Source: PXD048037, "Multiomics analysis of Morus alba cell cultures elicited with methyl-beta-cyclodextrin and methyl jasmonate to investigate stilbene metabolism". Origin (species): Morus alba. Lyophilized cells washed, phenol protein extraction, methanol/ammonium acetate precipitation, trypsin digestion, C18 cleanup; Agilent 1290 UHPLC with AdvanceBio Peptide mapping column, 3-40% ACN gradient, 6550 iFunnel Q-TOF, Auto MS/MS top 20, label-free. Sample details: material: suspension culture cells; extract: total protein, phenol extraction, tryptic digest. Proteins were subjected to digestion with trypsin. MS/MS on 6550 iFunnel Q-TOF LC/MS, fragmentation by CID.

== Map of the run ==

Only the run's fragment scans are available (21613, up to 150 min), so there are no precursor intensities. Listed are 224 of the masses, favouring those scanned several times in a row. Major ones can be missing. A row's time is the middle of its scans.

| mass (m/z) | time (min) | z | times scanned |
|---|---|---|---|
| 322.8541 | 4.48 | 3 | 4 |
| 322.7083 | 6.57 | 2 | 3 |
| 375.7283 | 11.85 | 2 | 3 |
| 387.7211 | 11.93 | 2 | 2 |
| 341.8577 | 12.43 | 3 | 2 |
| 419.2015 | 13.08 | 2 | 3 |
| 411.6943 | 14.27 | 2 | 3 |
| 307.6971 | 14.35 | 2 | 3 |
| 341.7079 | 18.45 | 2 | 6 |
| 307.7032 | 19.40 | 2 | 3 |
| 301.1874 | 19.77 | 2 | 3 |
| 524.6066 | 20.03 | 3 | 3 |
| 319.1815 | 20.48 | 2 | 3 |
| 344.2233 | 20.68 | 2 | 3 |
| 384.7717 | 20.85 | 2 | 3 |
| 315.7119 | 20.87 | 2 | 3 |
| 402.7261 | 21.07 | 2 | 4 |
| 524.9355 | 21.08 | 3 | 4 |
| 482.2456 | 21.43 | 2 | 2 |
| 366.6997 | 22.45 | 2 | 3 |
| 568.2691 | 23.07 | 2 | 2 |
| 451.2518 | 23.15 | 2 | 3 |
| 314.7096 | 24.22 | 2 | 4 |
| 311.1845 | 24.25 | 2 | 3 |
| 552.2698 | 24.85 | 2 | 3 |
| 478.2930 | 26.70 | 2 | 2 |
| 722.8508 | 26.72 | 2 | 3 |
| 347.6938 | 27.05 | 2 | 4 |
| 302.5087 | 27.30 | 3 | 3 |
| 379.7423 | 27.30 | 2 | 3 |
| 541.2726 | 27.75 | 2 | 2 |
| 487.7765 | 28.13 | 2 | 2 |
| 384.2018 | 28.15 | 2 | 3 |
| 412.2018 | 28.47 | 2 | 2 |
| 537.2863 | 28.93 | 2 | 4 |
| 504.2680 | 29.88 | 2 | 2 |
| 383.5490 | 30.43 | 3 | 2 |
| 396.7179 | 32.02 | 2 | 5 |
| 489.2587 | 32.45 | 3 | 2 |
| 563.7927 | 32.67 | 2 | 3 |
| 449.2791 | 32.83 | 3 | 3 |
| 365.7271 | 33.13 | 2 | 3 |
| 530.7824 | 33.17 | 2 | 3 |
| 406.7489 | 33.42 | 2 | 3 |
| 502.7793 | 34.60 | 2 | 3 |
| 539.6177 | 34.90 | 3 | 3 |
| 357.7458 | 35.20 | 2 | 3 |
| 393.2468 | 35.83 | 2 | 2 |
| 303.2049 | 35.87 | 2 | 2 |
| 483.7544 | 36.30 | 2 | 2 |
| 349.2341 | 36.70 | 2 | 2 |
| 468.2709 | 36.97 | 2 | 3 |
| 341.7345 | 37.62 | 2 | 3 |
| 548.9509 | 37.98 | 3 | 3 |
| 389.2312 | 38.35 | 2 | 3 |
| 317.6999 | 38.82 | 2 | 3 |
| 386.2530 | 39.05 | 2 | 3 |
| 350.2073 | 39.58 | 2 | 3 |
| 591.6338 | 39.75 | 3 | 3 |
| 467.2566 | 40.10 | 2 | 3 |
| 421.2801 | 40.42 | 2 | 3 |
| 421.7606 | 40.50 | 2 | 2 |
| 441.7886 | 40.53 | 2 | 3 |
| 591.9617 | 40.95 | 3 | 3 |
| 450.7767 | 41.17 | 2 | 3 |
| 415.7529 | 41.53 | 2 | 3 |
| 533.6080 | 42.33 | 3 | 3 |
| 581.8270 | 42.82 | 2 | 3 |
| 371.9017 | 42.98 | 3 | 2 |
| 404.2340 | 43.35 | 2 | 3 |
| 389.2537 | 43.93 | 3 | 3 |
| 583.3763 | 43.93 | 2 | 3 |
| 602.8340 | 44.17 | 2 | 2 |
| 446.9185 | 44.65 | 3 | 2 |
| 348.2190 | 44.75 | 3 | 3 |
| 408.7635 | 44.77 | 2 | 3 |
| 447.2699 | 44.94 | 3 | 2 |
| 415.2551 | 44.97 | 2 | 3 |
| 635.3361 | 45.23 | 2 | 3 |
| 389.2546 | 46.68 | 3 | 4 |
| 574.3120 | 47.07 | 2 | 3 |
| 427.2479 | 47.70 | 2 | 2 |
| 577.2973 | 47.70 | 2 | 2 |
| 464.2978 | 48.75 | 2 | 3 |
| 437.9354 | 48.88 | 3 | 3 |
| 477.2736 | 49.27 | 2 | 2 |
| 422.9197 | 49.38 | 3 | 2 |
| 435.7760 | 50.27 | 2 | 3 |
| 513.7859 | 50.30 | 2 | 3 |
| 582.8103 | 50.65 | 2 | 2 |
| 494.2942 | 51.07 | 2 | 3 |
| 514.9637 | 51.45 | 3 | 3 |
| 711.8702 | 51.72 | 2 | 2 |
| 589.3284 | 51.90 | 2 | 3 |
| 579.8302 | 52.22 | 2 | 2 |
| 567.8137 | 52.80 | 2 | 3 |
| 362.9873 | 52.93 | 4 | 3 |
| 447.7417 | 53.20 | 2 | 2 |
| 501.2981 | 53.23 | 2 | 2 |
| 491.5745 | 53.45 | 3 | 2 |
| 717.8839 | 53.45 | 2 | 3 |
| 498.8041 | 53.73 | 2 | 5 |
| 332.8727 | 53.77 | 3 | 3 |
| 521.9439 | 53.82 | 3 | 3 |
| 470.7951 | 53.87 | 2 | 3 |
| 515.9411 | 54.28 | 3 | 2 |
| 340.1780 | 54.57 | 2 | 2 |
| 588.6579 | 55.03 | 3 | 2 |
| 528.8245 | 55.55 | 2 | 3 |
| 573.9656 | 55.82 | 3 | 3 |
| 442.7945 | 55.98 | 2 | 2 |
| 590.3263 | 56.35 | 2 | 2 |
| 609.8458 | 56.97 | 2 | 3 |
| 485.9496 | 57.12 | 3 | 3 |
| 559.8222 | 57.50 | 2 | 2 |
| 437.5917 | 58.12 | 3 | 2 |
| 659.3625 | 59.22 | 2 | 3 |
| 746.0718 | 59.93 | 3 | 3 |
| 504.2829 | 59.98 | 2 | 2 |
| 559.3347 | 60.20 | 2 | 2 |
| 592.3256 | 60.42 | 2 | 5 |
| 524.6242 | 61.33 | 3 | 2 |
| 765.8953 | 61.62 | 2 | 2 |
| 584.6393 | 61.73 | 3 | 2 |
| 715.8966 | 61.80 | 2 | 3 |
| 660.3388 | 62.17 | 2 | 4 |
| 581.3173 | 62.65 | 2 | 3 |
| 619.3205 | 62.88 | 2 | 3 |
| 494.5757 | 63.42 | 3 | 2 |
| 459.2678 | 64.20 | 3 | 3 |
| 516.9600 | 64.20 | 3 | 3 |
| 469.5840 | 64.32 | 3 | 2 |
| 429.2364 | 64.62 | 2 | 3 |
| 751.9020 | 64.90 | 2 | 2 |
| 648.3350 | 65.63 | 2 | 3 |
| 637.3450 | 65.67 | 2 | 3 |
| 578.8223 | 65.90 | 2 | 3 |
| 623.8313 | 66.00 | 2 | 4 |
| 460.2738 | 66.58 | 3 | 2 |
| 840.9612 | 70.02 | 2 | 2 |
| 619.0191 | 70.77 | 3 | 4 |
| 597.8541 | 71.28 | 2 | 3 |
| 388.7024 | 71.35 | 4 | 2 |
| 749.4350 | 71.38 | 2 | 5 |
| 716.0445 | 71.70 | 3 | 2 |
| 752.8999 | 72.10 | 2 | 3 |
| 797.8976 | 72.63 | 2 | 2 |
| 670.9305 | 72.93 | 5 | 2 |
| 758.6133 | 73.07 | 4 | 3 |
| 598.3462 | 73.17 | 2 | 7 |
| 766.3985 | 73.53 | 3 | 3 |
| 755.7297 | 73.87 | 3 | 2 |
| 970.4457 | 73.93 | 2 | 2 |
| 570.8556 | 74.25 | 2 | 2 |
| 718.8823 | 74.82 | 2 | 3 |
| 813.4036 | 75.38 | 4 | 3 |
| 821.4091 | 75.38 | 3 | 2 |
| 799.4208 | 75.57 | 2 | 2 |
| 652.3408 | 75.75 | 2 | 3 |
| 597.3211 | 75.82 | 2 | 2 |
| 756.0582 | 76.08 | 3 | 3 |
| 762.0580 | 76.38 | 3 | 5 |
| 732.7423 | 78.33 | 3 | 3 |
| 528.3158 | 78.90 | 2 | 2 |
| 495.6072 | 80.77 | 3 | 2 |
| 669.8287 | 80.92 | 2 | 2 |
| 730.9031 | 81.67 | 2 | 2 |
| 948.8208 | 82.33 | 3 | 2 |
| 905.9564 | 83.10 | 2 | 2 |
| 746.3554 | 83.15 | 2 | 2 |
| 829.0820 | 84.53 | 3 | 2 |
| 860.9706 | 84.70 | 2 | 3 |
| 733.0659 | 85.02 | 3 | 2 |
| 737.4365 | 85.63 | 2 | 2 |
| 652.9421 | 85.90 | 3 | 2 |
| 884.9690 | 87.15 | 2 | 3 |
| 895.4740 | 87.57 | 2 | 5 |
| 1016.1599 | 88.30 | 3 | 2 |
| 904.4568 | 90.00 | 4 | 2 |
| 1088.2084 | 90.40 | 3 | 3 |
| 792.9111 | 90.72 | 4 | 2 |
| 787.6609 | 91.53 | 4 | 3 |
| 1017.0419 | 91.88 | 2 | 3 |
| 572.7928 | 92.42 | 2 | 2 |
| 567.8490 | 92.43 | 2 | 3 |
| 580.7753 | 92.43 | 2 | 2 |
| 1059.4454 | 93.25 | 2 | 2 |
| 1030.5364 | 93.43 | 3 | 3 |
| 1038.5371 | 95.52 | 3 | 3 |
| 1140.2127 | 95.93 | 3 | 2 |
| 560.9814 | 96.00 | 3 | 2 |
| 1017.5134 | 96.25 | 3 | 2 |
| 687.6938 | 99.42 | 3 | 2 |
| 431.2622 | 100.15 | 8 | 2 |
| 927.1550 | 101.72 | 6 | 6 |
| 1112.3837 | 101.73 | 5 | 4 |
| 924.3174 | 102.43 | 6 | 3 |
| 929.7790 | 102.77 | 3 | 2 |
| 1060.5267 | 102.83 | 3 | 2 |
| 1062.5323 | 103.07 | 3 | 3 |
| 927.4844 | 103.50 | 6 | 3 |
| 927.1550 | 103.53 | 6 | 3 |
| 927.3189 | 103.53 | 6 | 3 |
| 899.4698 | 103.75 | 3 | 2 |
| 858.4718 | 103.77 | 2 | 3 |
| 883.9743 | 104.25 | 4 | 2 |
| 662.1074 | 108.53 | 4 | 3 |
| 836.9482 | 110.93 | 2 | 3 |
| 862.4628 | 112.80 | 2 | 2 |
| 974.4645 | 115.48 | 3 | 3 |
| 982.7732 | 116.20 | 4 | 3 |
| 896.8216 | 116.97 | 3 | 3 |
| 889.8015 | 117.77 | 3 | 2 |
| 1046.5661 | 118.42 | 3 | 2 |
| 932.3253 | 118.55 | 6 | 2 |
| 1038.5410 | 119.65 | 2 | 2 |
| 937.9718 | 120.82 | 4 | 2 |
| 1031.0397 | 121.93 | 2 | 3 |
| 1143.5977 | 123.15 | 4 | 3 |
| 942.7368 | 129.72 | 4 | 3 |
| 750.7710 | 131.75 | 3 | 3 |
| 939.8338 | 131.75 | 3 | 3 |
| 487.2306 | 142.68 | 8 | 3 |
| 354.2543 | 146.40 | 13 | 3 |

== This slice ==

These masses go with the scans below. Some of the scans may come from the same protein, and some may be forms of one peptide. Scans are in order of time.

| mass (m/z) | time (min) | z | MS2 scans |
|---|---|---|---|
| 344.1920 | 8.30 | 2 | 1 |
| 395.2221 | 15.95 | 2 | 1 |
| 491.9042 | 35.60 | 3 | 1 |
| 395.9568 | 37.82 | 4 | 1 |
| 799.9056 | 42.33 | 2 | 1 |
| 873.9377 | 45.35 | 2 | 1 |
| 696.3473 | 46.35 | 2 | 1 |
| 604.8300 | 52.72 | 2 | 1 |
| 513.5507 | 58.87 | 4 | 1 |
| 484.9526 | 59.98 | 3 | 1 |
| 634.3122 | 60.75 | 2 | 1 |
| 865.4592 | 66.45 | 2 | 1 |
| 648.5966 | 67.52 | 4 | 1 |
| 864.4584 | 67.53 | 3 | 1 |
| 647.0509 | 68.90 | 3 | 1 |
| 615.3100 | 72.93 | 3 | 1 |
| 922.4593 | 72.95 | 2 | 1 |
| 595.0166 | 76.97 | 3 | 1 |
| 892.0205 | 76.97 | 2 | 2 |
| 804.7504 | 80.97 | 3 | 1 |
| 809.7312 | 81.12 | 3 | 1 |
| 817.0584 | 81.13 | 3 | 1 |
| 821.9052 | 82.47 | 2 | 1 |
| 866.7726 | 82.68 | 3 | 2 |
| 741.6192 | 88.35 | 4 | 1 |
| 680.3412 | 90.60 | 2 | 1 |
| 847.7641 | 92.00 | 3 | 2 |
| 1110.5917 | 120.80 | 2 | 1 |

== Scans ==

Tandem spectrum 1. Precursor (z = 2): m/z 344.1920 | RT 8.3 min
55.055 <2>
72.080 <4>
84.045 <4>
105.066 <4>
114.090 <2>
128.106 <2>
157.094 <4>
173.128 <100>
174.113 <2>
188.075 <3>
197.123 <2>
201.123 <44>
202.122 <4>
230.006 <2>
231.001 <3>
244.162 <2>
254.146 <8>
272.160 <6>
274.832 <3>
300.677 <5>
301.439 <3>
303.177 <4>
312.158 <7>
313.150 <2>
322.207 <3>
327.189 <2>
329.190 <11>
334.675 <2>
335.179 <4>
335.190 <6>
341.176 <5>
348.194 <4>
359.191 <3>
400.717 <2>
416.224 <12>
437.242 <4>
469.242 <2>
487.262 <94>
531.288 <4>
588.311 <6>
Possible sequences:
1) SIASPGR | 80%
Matched peaks: a2 173.13, b2 201.12, a3 244.16, b3-H2O 254.15, b3 272.16, y6^2+ 300.68, int ASPG 313.15, y3 329.19, parent-H2O^2+ 335.19, b4-H2O 341.18, b4 359.19, y4 416.22, y5 487.26

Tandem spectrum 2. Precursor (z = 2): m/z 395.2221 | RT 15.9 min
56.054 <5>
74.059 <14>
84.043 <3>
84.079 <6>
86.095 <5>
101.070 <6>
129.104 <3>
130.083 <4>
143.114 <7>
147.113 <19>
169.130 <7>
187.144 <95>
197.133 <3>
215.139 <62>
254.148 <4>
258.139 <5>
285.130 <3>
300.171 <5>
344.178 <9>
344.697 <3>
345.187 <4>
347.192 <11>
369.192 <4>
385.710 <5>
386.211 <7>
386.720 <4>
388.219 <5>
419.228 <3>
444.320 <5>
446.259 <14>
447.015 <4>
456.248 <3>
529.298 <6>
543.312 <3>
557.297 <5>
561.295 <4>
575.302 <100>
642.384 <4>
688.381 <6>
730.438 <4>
Possible sequences:
1) TLEVAEK | 99%
Matched peaks: a1 74.06, immonium E-H2O 84.04, immonium K-NH3 84.08, immonium L/I 86.10, y1 147.11, a2 187.14, b2 215.14, b3 344.18, y6^2+ 344.70, y3 347.19, parent-H2O^2+ 386.21, y4 446.26, y5-H2O 557.30, y5 575.30, y6 688.38

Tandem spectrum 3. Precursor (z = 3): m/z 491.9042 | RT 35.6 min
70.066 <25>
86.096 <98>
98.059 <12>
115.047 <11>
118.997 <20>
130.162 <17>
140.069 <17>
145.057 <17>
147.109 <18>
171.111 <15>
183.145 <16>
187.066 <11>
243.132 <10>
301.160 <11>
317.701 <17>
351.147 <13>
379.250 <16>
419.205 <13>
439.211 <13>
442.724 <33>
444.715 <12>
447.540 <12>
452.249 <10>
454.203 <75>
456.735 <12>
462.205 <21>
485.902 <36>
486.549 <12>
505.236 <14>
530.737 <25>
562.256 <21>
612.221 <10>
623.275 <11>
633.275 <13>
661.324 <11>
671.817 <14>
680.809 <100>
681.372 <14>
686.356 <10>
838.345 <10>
Possible sequences:
1) LPGFHTC[Carbamidomethyl]VGSGGER | 90%
Matched peaks: immonium P 70.07, immonium L/I 86.10, int PGFH 439.21, parent-H2O^3+ 485.90, y5 505.24, y6 562.26, y12-H2O^2+ 623.28, y7 661.32, y13^2+ 680.81

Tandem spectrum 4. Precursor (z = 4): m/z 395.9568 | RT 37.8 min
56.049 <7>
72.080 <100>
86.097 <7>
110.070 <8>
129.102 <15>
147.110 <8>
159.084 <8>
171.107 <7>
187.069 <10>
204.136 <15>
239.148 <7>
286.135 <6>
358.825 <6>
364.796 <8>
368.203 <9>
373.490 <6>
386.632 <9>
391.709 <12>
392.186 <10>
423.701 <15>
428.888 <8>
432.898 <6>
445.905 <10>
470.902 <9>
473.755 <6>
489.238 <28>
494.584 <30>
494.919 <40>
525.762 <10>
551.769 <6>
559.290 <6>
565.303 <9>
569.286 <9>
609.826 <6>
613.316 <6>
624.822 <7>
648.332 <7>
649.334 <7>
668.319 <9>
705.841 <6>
Possible sequences:
1) VADALKHPNWNMGK | 99%
Matched peaks: immonium V 72.08, immonium L/I 86.10, immonium H 110.07, y1-H2O 129.10, y1 147.11, int AD 187.07, y2 204.14, b3 286.14, b7^2+ 368.20, y7^2+ 423.70, y12^3+ 470.90, b9^2+ 473.76, y13^3+ 494.58, y13^3+ isotope 494.92, y11^2+ 648.33, y12^2+ 705.84

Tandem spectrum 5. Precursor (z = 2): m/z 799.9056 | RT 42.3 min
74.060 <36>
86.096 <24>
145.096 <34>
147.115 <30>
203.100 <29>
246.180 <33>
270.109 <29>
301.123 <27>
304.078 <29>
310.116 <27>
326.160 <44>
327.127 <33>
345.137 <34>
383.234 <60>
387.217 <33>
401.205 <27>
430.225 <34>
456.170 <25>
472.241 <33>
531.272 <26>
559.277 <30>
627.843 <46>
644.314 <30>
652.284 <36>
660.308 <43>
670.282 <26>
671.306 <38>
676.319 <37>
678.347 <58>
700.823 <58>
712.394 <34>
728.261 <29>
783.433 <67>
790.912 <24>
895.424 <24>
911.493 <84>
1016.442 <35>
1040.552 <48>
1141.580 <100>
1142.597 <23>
Possible sequences:
1) GDATLTEGAAESLHVK | 75%
Matched peaks: immonium T 74.06, immonium L/I 86.10, y1 147.12, y2 246.18, b4-H2O 327.13, b4 345.14, y3 383.23, int DATL 401.21, a6 531.27, b6 559.28, y12^2+ 627.84, y6 712.39, y7 783.43, parent-H2O^2+ 790.91, y9 911.49, b11 1016.44, y10 1040.55, y11 1141.58

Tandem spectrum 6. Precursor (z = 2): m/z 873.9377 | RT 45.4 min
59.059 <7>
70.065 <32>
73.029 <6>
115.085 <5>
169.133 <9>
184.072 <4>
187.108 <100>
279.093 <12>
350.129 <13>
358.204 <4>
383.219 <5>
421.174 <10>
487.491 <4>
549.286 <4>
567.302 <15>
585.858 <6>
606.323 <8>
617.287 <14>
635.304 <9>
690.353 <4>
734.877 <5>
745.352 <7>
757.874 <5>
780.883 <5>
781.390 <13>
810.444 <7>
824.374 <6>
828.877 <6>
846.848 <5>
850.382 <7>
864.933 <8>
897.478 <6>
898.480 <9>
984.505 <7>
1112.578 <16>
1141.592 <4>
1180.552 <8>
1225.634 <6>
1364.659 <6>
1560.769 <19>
Possible sequences:
1) DYAATLQSSSRPSPVPA | 99%
Matched peaks: immonium P 70.07, y2 187.11, b2 279.09, b3 350.13, b4 421.17, b6-H2O 617.29, b6 635.30, y15^2+ 734.88, b7-H2O 745.35, b15^2+ 780.88, y8 810.44, b8 850.38, parent-H2O^2+ 864.93, y9 897.48, y10 984.51, y11 1112.58, b11 1180.55, y12 1225.63, b13 1364.66, b15 1560.77

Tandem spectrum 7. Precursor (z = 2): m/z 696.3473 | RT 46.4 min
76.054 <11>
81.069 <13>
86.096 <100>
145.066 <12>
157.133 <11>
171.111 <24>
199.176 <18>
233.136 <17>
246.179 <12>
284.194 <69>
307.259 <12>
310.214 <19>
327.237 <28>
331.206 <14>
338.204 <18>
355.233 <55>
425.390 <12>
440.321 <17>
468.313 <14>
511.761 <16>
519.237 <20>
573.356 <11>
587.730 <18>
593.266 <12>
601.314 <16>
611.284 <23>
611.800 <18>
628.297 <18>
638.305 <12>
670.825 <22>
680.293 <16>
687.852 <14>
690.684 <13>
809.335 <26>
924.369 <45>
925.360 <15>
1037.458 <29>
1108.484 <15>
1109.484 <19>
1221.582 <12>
Possible sequences:
1) GILAIDESNATCGK | 99%
Matched peaks: immonium L/I 86.10, b2 171.11, b3 284.19, a4 327.24, b4 355.23, a5 440.32, b5 468.31, y10^2+ 519.24, y6 593.27, y12^2+ 611.28, y7 680.29, y8 809.34, y9 924.37, y10 1037.46, y11 1108.48, y11 isotope 1109.48, y12 1221.58

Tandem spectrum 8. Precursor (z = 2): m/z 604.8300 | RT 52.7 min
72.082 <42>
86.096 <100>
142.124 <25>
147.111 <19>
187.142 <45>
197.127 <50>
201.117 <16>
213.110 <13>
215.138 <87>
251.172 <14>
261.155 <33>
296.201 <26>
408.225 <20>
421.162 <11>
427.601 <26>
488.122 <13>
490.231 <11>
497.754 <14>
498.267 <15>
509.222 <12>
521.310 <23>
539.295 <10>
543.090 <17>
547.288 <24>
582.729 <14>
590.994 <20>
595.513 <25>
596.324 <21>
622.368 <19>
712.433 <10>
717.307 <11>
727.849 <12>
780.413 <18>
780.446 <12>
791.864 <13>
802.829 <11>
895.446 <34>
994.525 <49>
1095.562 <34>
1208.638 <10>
Possible sequences:
1) ITVDSATLFNK | 99%
Matched peaks: immonium V 72.08, immonium L/I 86.10, y1 147.11, a2 187.14, b2-H2O 197.13, b2 215.14, y2 261.16, b3-H2O 296.20, y3 408.23, y9^2+ 497.75, y4 521.31, parent-NH3^2+ 596.32, y7 780.41, y8 895.45, y9 994.53, y10 1095.56, parent 1208.64

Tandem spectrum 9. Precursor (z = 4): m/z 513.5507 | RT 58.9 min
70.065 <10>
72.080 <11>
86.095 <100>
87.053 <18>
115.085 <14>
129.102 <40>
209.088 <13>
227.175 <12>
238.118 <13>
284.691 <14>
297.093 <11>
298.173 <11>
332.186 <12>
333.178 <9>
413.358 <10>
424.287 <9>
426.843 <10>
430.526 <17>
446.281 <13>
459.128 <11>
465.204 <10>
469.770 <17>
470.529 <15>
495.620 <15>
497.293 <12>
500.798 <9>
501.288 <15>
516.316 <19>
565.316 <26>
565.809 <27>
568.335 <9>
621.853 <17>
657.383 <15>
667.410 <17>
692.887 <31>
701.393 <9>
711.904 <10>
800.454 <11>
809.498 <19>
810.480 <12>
Possible sequences:
1) AGLKPTVAAIEAGKDIALANK | 90%
Matched peaks: immonium P 70.07, immonium V 72.08, immonium L/I 86.10, y1-H2O 129.10, y10^2+ 500.80, y5 516.32, y11^2+ 565.32, b6 568.34, y12^2+ 621.85, y13^2+ 657.38, b7 667.41, y14^2+ 692.89, b15^2+ 711.90, b9 809.50

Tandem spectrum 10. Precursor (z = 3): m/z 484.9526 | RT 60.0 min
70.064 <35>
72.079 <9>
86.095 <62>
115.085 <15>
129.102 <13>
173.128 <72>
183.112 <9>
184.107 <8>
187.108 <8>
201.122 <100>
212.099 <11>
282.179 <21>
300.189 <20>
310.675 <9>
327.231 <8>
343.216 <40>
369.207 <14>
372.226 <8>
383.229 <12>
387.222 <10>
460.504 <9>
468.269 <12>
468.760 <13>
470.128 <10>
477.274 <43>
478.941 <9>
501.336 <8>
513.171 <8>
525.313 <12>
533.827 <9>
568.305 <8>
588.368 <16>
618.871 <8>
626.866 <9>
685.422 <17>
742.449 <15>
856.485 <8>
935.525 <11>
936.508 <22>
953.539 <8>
Possible sequences:
1) TVVSIPNGPSALAVK | 99%
Matched peaks: immonium P 70.06, immonium V 72.08, immonium L/I 86.10, y1-H2O 129.10, a2 173.13, b2-H2O 183.11, int VS 187.11, b2 201.12, b3-H2O 282.18, b3 300.19, y7^2+ 343.22, b4-H2O 369.21, b4 387.22, y10-H2O^2+ 468.27, y10-NH3^2+ 468.76, y10^2+ 477.27, parent-H2O^3+ 478.94, y5 501.34, y6 588.37, y13^2+ 626.87, y7 685.42, y8 742.45, y9 856.49, y10-H2O 935.53, y10-NH3 936.51, y10 953.54

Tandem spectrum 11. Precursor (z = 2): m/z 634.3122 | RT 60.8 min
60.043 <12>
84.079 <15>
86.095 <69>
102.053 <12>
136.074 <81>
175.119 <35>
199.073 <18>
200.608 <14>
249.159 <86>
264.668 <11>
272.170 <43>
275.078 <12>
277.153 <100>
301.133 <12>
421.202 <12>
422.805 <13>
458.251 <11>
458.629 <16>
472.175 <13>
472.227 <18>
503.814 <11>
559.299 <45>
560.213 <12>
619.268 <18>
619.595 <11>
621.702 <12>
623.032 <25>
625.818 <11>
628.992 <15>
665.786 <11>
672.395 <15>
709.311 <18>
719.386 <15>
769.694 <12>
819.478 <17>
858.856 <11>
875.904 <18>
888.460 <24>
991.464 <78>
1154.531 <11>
Possible sequences:
1) IYCSEITWPR | 99%
Matched peaks: immonium L/I 86.10, immonium Y 136.07, y1 175.12, a2 249.16, y2 272.17, b2 277.15, y3 458.25, y4 559.30, y5 672.40, b6 709.31, y7 888.46, y8 991.46, y9 1154.53

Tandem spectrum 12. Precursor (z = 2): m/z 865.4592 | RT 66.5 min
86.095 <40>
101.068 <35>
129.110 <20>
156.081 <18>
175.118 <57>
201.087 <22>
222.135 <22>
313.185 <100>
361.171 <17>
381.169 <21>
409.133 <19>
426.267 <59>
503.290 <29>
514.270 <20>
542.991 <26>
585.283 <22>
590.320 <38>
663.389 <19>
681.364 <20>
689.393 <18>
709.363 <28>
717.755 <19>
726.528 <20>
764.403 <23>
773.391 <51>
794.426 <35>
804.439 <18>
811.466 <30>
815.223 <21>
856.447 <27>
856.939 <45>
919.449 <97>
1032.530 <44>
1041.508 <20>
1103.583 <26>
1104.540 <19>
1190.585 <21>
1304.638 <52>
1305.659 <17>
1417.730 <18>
Possible sequences:
1) IAQLNSAIDDVSSQLR | 99%
Matched peaks: immonium L/I 86.10, y1 175.12, b3 313.19, b4 426.27, y4 503.29, y5 590.32, b7-NH3 681.36, y6 689.39, y13^2+ 709.36, y14-H2O^2+ 764.40, y14^2+ 773.39, b8-NH3 794.43, b8 811.47, parent-H2O^2+ 856.45, parent-NH3^2+ 856.94, y8 919.45, y9 1032.53, b10 1041.51, y10 1103.58, y11 1190.59, y12 1304.64, y13 1417.73

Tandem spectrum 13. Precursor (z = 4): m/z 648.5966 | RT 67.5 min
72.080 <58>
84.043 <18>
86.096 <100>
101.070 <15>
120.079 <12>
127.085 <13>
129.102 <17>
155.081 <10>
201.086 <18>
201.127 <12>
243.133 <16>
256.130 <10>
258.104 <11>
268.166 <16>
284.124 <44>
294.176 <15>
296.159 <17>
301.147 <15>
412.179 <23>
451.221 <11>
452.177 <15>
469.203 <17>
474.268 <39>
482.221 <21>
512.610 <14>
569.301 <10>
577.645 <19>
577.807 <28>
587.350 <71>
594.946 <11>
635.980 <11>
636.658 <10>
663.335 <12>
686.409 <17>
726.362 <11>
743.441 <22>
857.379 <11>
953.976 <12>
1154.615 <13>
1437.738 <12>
Possible sequences:
1) EALADVEEKPEIIPGEQGVIEVAR | 90%
Matched peaks: immonium V 72.08, immonium E-H2O 84.04, immonium L/I 86.10, immonium Q 101.07, int PG-CO 127.09, int PG 155.08, b2 201.09, int EI 243.13, int IPG 268.17, int PGE 284.12, y5^2+ 294.18, b3-H2O 296.16, int PGEQ 412.18, int PGEQG 469.20, y4 474.27, b5-H2O 482.22, y11-NH3^2+ 569.30, y11^2+ 577.81, y5 587.35, y6 686.41, y7 743.44, b8 857.38, y11 1154.62, b13 1437.74

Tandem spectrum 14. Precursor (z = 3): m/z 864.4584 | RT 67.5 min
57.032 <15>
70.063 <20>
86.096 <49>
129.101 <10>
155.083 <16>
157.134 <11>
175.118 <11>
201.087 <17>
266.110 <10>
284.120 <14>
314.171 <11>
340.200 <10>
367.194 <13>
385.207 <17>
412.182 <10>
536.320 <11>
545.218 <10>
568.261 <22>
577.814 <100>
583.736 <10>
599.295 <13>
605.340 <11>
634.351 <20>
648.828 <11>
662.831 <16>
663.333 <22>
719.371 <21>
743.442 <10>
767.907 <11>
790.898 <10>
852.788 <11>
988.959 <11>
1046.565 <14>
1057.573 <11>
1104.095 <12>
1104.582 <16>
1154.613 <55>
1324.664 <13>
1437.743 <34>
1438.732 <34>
The same neutral mass as scan 13, in a different charge state and at about the same time. Shared peaks include scan 13's b2, b13, y7, y11 and y11^2+.
Possible sequences:
1) EALADVEEKPEIIPGEQGVIEVAR | 90%
Matched peaks: immonium P 70.06, immonium L/I 86.10, int PG 155.08, y1 175.12, b2 201.09, b3 314.17, b4-H2O 367.19, b4 385.21, int PGEQ 412.18, y11^2+ 577.81, b6 599.30, y12^2+ 634.35, b12^2+ 662.83, b12^2+ isotope 663.33, b13^2+ 719.37, y7 743.44, b14^2+ 767.91, y19^2+ 1046.57, y10 1057.57, y20^2+ 1104.10, y11 1154.61, b12 1324.66, b13 1437.74

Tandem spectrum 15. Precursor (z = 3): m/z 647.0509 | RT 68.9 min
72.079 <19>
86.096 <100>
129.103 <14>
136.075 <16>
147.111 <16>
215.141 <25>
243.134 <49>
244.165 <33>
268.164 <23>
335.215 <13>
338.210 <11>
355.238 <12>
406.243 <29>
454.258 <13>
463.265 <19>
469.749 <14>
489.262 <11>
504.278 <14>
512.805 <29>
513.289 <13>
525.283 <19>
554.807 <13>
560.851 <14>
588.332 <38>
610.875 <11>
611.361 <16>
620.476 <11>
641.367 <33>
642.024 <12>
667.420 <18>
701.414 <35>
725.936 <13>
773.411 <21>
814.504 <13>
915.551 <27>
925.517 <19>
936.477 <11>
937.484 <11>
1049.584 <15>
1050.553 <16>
Possible sequences:
1) RVVGLAAGSNVTLLVDQVK | 99%
Matched peaks: immonium V 72.08, immonium L/I 86.10, y1-H2O 129.10, y1 147.11, b9^2+ 406.24, b10-H2O^2+ 454.26, b10^2+ 463.27, y4 489.26, b11-NH3^2+ 504.28, b11^2+ 512.81, b12-NH3^2+ 554.81, y5 588.33, b13-NH3^2+ 611.36, parent-NH3^3+ 641.37, b7 667.42, y6 701.41, b15^2+ 725.94, y7 814.50, y8 915.55, b10 925.52

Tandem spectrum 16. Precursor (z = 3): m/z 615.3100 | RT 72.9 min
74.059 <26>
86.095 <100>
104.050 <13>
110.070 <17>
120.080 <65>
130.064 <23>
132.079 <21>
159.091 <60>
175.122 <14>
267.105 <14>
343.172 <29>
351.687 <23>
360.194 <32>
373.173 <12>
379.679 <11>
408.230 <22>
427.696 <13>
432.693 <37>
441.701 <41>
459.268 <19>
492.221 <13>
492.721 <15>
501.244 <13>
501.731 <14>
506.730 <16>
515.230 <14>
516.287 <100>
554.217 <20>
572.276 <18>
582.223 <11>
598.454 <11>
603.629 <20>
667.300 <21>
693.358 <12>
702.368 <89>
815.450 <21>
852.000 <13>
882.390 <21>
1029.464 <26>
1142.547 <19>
Possible sequences:
1) HETADINTFLWGVANR | 99%
Matched peaks: immonium T 74.06, immonium L/I 86.10, immonium H 110.07, immonium F 120.08, immonium W 159.09, y1 175.12, b2 267.11, y3-NH3 343.17, y6^2+ 351.69, y3 360.19, y7^2+ 408.23, b8-H2O^2+ 432.69, b8^2+ 441.70, y4 459.27, b9-NH3^2+ 506.73, b9^2+ 515.23, y5 516.29, b5 554.22, b6 667.30, y6 702.37, y7 815.45, b8 882.39, b9 1029.46, b10 1142.55

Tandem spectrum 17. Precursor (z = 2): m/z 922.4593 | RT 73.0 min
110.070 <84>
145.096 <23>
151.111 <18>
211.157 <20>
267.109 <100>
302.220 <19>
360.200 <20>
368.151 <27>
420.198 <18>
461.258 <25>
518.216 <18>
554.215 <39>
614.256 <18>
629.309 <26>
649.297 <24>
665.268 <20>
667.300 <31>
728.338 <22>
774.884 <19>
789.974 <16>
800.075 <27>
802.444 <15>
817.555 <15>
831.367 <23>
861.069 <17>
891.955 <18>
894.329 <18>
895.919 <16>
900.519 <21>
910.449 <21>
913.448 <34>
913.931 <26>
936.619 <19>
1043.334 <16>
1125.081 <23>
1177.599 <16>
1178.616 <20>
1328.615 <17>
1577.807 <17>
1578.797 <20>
Same neutral mass as scan 16, in a different charge state and at about the same time. Recurring here: that scan's b2, b5, b6 and y3.
Possible sequences:
1) HETADINTFLWGVANR | 90%
Matched peaks: immonium H 110.07, b2 267.11, y3 360.20, b3 368.15, b5 554.22, b6-H2O 649.30, b6 667.30, parent-H2O^2+ 913.45, parent-NH3^2+ 913.93, y10 1177.60, b11 1328.62, y14 1577.81, y14 isotope 1578.80

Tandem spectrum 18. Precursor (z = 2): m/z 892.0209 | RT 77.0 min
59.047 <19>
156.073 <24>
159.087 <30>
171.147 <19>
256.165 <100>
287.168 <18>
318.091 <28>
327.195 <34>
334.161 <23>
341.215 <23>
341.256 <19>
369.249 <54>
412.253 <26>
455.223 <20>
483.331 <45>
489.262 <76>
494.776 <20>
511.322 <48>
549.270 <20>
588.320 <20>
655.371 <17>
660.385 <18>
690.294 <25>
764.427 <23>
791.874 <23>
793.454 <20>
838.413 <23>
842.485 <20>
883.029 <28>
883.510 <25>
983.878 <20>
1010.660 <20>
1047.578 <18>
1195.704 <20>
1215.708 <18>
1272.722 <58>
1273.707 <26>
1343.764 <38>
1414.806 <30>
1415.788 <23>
Possible sequences:
1) VVGLAAGSNVTLLVDQVK | 99%
Matched peaks: a2 171.15, b3 256.17, int VGLA 341.22, a4 341.26, b4 369.25, a6 483.33, y4 489.26, b6 511.32, b8 655.37, y15^2+ 764.43, y17^2+ 842.49, parent-H2O^2+ 883.03, parent-NH3^2+ 883.51, b13 1195.70, y11 1215.71, y12 1272.72, y13 1343.76, y14 1414.81

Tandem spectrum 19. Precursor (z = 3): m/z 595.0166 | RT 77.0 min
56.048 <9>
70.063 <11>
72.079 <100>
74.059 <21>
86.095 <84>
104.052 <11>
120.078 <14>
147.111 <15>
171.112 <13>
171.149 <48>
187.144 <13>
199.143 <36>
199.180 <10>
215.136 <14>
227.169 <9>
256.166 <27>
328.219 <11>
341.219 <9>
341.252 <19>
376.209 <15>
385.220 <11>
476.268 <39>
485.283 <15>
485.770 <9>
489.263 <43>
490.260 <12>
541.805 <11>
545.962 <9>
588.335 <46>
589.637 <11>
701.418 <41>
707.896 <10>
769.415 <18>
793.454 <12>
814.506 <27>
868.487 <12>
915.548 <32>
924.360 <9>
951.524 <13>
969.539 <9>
Against scan 15, this peptide measures about 156.10 Da lighter. The peaks in common include that scan's y1, y4, y5, y6, y7 and y8. Shifted by that mass: scan 15's b10 to 769.42 (b9 here).
Possible sequences:
1) VVGLAAGSNVTLLVDQVK | 99%
Matched peaks: immonium V 72.08, y1^2+ 74.06, immonium L/I 86.10, y1 147.11, int GL 171.11, a2 171.15, int TL-CO 187.14, b2 199.14, int TL 215.14, b3 256.17, int VGLA 341.22, y4 489.26, y5 588.34, y6 701.42, y14^2+ 707.90, b9 769.42, y7 814.51, b10 868.49, y8 915.55, b11-H2O 951.52, b11 969.54

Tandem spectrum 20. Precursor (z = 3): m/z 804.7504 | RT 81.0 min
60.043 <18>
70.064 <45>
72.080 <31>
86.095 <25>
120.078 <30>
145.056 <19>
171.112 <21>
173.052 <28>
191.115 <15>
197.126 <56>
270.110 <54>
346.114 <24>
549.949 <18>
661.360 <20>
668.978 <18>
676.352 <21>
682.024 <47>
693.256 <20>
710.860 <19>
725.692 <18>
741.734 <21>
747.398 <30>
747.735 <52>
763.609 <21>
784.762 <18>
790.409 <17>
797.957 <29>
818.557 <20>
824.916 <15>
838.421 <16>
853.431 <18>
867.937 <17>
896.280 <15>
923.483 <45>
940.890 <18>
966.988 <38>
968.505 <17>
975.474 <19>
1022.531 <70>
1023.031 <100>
Possible sequences:
1) FAFLSLGRPEYLQDNDIVASR selected as M+1 | 50%
2) GFSANSARLPGVSRSGFSSVSVSR | 10%
Matched peaks for the leading candidate: immonium P 70.06, immonium V 72.08, immonium L/I 86.10, immonium F 120.08, a2 191.12, b6-H2O 661.36, y14^2+ 838.42, b15-NH3^2+ 867.94, y16^2+ 923.48, y17^2+ 966.99

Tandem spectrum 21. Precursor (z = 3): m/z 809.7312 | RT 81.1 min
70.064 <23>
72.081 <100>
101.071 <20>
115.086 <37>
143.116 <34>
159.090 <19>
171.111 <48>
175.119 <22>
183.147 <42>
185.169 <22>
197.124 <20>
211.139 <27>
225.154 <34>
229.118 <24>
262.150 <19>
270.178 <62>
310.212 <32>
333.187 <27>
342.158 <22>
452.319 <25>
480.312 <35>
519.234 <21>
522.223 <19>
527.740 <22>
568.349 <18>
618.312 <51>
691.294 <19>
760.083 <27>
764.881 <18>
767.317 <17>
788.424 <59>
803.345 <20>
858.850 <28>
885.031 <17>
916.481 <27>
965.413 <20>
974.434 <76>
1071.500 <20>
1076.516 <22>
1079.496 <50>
Possible sequences:
1) GLVPLPGSNNESWC[Carbamidomethyl]QGLDGLASR | 90%
Matched peaks: immonium P 70.06, immonium V 72.08, immonium Q 101.07, a2 143.12, immonium W 159.09, b2 171.11, y1 175.12, int LD 229.12, y2 262.15, b3 270.18, int LVP 310.21, y3 333.19, a5 452.32, b5 480.31, y6 618.31, y8 788.42, y9 916.48, y18-H2O^2+ 965.41, y18^2+ 974.43, y10 1076.52, y20^2+ 1079.50

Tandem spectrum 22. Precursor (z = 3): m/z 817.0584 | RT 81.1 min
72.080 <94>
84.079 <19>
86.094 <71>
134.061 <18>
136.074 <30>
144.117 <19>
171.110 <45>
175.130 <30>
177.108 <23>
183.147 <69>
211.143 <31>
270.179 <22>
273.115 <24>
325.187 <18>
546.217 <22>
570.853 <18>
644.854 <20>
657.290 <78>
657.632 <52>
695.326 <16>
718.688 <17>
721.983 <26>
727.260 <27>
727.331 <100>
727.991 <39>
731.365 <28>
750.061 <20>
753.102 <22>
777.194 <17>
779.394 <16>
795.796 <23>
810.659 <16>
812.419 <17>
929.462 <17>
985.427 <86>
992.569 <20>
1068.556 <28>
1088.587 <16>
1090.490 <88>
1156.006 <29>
Possible sequences: no confident match

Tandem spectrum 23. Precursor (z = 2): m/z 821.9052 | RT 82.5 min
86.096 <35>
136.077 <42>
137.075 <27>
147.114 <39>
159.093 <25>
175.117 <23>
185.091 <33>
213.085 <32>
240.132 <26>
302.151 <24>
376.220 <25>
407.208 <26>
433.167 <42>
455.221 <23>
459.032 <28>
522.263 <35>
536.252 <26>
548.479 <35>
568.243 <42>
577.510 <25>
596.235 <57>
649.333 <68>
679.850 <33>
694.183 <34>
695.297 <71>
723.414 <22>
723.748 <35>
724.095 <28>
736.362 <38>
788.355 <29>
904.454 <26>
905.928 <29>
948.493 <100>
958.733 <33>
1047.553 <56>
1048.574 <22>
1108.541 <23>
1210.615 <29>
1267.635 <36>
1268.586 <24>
Possible sequences:
1) DPYGYVWLIC[Carbamidomethyl]SAAK | 99%
Matched peaks: immonium L/I 86.10, immonium Y 136.08, y1 147.11, immonium W 159.09, a2 185.09, b2 213.09, y4 376.22, b4 433.17, y5 536.25, b5 596.24, y6 649.33, b6 695.30, y8 948.49, y9 1047.55, y10 1210.62, y11 1267.64

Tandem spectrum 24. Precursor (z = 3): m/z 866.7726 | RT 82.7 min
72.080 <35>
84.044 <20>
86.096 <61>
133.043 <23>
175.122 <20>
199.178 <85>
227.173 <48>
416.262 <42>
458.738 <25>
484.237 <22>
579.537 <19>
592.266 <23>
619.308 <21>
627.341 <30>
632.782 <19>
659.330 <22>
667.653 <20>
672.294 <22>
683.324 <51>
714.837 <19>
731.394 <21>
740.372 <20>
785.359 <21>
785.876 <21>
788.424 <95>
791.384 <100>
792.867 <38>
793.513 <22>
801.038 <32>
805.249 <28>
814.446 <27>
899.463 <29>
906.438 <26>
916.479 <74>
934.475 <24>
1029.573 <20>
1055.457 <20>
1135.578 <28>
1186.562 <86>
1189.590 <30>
Possible sequences:
1) ILPADSEHSAIFQC[Carbamidomethyl]IQGLSDGALR | 90%
Matched peaks: immonium E-H2O 84.04, immonium L/I 86.10, immonium C(cam) 133.04, y1 175.12, a2 199.18, b2 227.17, y4 416.26, y9^2+ 458.74, y12^2+ 659.33, y7 731.39, b14^2+ 785.36, y8 788.42, y9-NH3 899.46, y9 916.48, y10 1029.57, y22^2+ 1186.56, y11 1189.59

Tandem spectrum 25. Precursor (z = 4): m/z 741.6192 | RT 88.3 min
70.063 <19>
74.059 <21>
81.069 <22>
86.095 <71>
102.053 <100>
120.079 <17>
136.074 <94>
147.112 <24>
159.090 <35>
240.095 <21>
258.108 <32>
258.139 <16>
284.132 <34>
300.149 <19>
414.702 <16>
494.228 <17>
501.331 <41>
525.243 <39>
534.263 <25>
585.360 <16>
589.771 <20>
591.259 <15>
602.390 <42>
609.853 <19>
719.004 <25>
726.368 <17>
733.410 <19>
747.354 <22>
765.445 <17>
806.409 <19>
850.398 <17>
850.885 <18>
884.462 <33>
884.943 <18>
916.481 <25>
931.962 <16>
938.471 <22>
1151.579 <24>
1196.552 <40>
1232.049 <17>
Possible sequences:
1) IFSHPDVAAEEPWYGIEQEYTLLQK | 90%
Matched peaks: immonium P 70.06, y1^2+ 74.06, immonium L/I 86.10, immonium E 102.05, immonium F 120.08, immonium Y 136.07, y1 147.11, immonium W 159.09, int EQ-H2O 240.10, int EQ 258.11, y2-NH3 258.14, y4 501.33, b10-H2O^2+ 525.24, b10^2+ 534.26, y5-NH3 585.36, b11-H2O^2+ 589.77, y5 602.39, y6 765.45, b15^2+ 850.40, y14^2+ 884.46, b9 938.47, y9 1151.58, b11 1196.55, b21^2+ 1232.05

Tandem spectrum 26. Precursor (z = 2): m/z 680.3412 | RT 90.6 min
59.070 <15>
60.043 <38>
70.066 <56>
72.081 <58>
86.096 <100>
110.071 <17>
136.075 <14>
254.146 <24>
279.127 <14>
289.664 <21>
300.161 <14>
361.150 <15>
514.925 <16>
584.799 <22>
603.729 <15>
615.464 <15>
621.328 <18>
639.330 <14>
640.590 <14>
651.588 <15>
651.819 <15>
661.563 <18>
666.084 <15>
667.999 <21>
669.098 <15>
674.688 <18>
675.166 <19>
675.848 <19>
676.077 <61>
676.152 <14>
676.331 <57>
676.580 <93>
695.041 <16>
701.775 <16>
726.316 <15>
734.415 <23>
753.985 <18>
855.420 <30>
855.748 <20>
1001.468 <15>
Possible sequences: no peptide assigned

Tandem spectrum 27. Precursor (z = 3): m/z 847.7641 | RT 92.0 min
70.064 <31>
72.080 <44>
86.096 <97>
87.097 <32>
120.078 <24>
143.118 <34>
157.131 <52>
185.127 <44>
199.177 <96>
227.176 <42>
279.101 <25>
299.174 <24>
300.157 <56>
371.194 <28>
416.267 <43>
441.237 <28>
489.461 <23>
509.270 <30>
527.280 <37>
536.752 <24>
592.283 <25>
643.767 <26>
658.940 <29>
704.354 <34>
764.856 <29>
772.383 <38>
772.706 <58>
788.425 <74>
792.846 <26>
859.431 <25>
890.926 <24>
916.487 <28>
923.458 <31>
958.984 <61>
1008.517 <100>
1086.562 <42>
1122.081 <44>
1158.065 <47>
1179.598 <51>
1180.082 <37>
Relative to scan 24, the neutral mass is about 57.03 Da lighter. Shared peaks include that scan's b2, y4, y8 and y9. Moved by the same mass, divided by the ion's charge: scan 24's y22^2+ to 1158.07.
Possible sequences:
1) ILPADSEHSAIFQCIQGLSDGALR | 60%
Matched peaks: immonium P 70.06, immonium L/I 86.10, immonium F 120.08, a2 199.18, b2 227.18, int IQG 299.17, y4 416.27, y13^2+ 704.35, y8 788.43, y9 916.49, y22^2+ 1158.07

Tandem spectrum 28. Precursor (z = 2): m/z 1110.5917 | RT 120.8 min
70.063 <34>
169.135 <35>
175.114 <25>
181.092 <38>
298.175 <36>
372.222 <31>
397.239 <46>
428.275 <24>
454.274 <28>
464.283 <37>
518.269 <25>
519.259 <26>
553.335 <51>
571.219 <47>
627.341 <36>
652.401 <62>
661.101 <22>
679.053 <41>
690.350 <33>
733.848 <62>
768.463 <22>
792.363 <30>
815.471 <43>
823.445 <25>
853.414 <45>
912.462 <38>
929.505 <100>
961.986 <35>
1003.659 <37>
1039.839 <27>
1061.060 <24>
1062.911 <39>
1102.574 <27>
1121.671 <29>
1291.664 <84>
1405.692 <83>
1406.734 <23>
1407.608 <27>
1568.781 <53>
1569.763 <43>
Possible sequences:
1) VPTVGVVYNPIIDELFSAMR | 90%
Matched peaks: immonium P 70.06, a2 169.14, b3 298.18, b4 397.24, b5 454.27, b6 553.34, b7 652.40, b8 815.47, y7 853.41, y16^2+ 912.46, b9 929.51, y19^2+ 1061.06, y11 1291.66, y12 1405.69, y13 1568.78

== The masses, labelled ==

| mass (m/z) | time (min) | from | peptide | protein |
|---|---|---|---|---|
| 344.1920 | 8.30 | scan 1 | SIASPGR (uncertain) | Fructose-bisphosphate aldolase (W9R2N5), if the peptide is right |
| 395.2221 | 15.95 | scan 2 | TLEVAEK | Fructose-bisphosphate aldolase (W9R2N5) |
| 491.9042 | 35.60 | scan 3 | LPGFHTC[Carbamidomethyl]VGSGGER | monodehydroascorbate reductase (NADH) (W9QH91) |
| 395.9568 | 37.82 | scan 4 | VADALKHPNWNMGK | DXR |
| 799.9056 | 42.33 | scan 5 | GDATLTEGAAESLHVK (uncertain) | - |
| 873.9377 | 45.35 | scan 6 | DYAATLQSSSRPSPVPA | DXR |
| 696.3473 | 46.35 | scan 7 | GILAIDESNATCGK | Fructose-bisphosphate aldolase (W9R2N5) |
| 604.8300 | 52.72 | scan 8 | ITVDSATLFNK | DXR |
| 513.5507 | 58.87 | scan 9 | AGLKPTVAAIEAGKDIALANK | DXR |
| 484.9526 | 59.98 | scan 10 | TVVSIPNGPSALAVK | Fructose-bisphosphate aldolase (W9R2N5) |
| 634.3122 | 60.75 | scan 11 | IYCSEITWPR | DXR |
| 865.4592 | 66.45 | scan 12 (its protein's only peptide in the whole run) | IAQLNSAIDDVSSQLR | Localized to the inner membrane of the chloroplast (W9QWH0) (rests on one peptide) |
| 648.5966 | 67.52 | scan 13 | EALADVEEKPEIIPGEQGVIEVAR | DXR |
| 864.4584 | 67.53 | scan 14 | EALADVEEKPEIIPGEQGVIEVAR | DXR |
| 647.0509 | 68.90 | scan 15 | RVVGLAAGSNVTLLVDQVK | DXR |
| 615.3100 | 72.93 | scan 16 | HETADINTFLWGVANR | Glutamine synthetase (W9SA98) |
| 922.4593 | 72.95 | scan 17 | HETADINTFLWGVANR | Glutamine synthetase (W9SA98) |
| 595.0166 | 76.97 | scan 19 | VVGLAAGSNVTLLVDQVK | DXR |
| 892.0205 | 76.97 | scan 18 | VVGLAAGSNVTLLVDQVK | DXR |
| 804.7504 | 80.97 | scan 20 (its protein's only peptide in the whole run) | FAFLSLGRPEYLQDNDIVASR selected as M+1 (uncertain) | ubiquitinyl hydrolase 1 (W9RMK9), if the peptide is right (rests on one peptide) |
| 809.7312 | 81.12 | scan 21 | GLVPLPGSNNESWC[Carbamidomethyl]QGLDGLASR | Fructose-bisphosphate aldolase (W9R2N5) |
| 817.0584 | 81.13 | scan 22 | not assigned | - |
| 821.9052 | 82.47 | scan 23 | DPYGYVWLIC[Carbamidomethyl]SAAK | VOC domain-containing protein (W9RDZ4) |
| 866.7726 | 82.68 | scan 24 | ILPADSEHSAIFQC[Carbamidomethyl]IQGLSDGALR | DXR |
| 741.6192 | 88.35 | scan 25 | IFSHPDVAAEEPWYGIEQEYTLLQK | Glutamine synthetase (W9SA98) |
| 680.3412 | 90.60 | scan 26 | not assigned | - |
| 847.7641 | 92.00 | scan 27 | ILPADSEHSAIFQCIQGLSDGALR (uncertain) | DXR, if the peptide is right |
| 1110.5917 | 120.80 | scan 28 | VPTVGVVYNPIIDELFSAMR | Inositol-1-monophosphatase (W9RJH3) |

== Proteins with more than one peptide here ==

- Scans 2, 7, 10 and 21: 4 peptides of Fructose-bisphosphate aldolase (L484_025843, W9R2N5, Morus notabilis). These scans cover residues 60-73, 142-164, 180-194 and 231-237 of its 390 residues. Scan 1 may belong here too.
- Scans 4, 6, 8, 9, 11, 13, 14, 15, 18, 19 and 24: 9 peptides of 1-deoxy-D-xylulose-5-phosphate reductoisomerase (DXR, A0A1D8KVV4, Morus alba). These scans cover residues 102-120, 140-163, 178-198, 219-242, 266-279, 281-291, 353-362 and 455-471 of its 471 residues. Scan 27 may belong here too.
- Scans 16, 17 and 25: 2 peptides of Glutamine synthetase (L484_004957, W9SA98, Morus notabilis). These scans cover residues 113-137 and 296-311 of its 356 residues.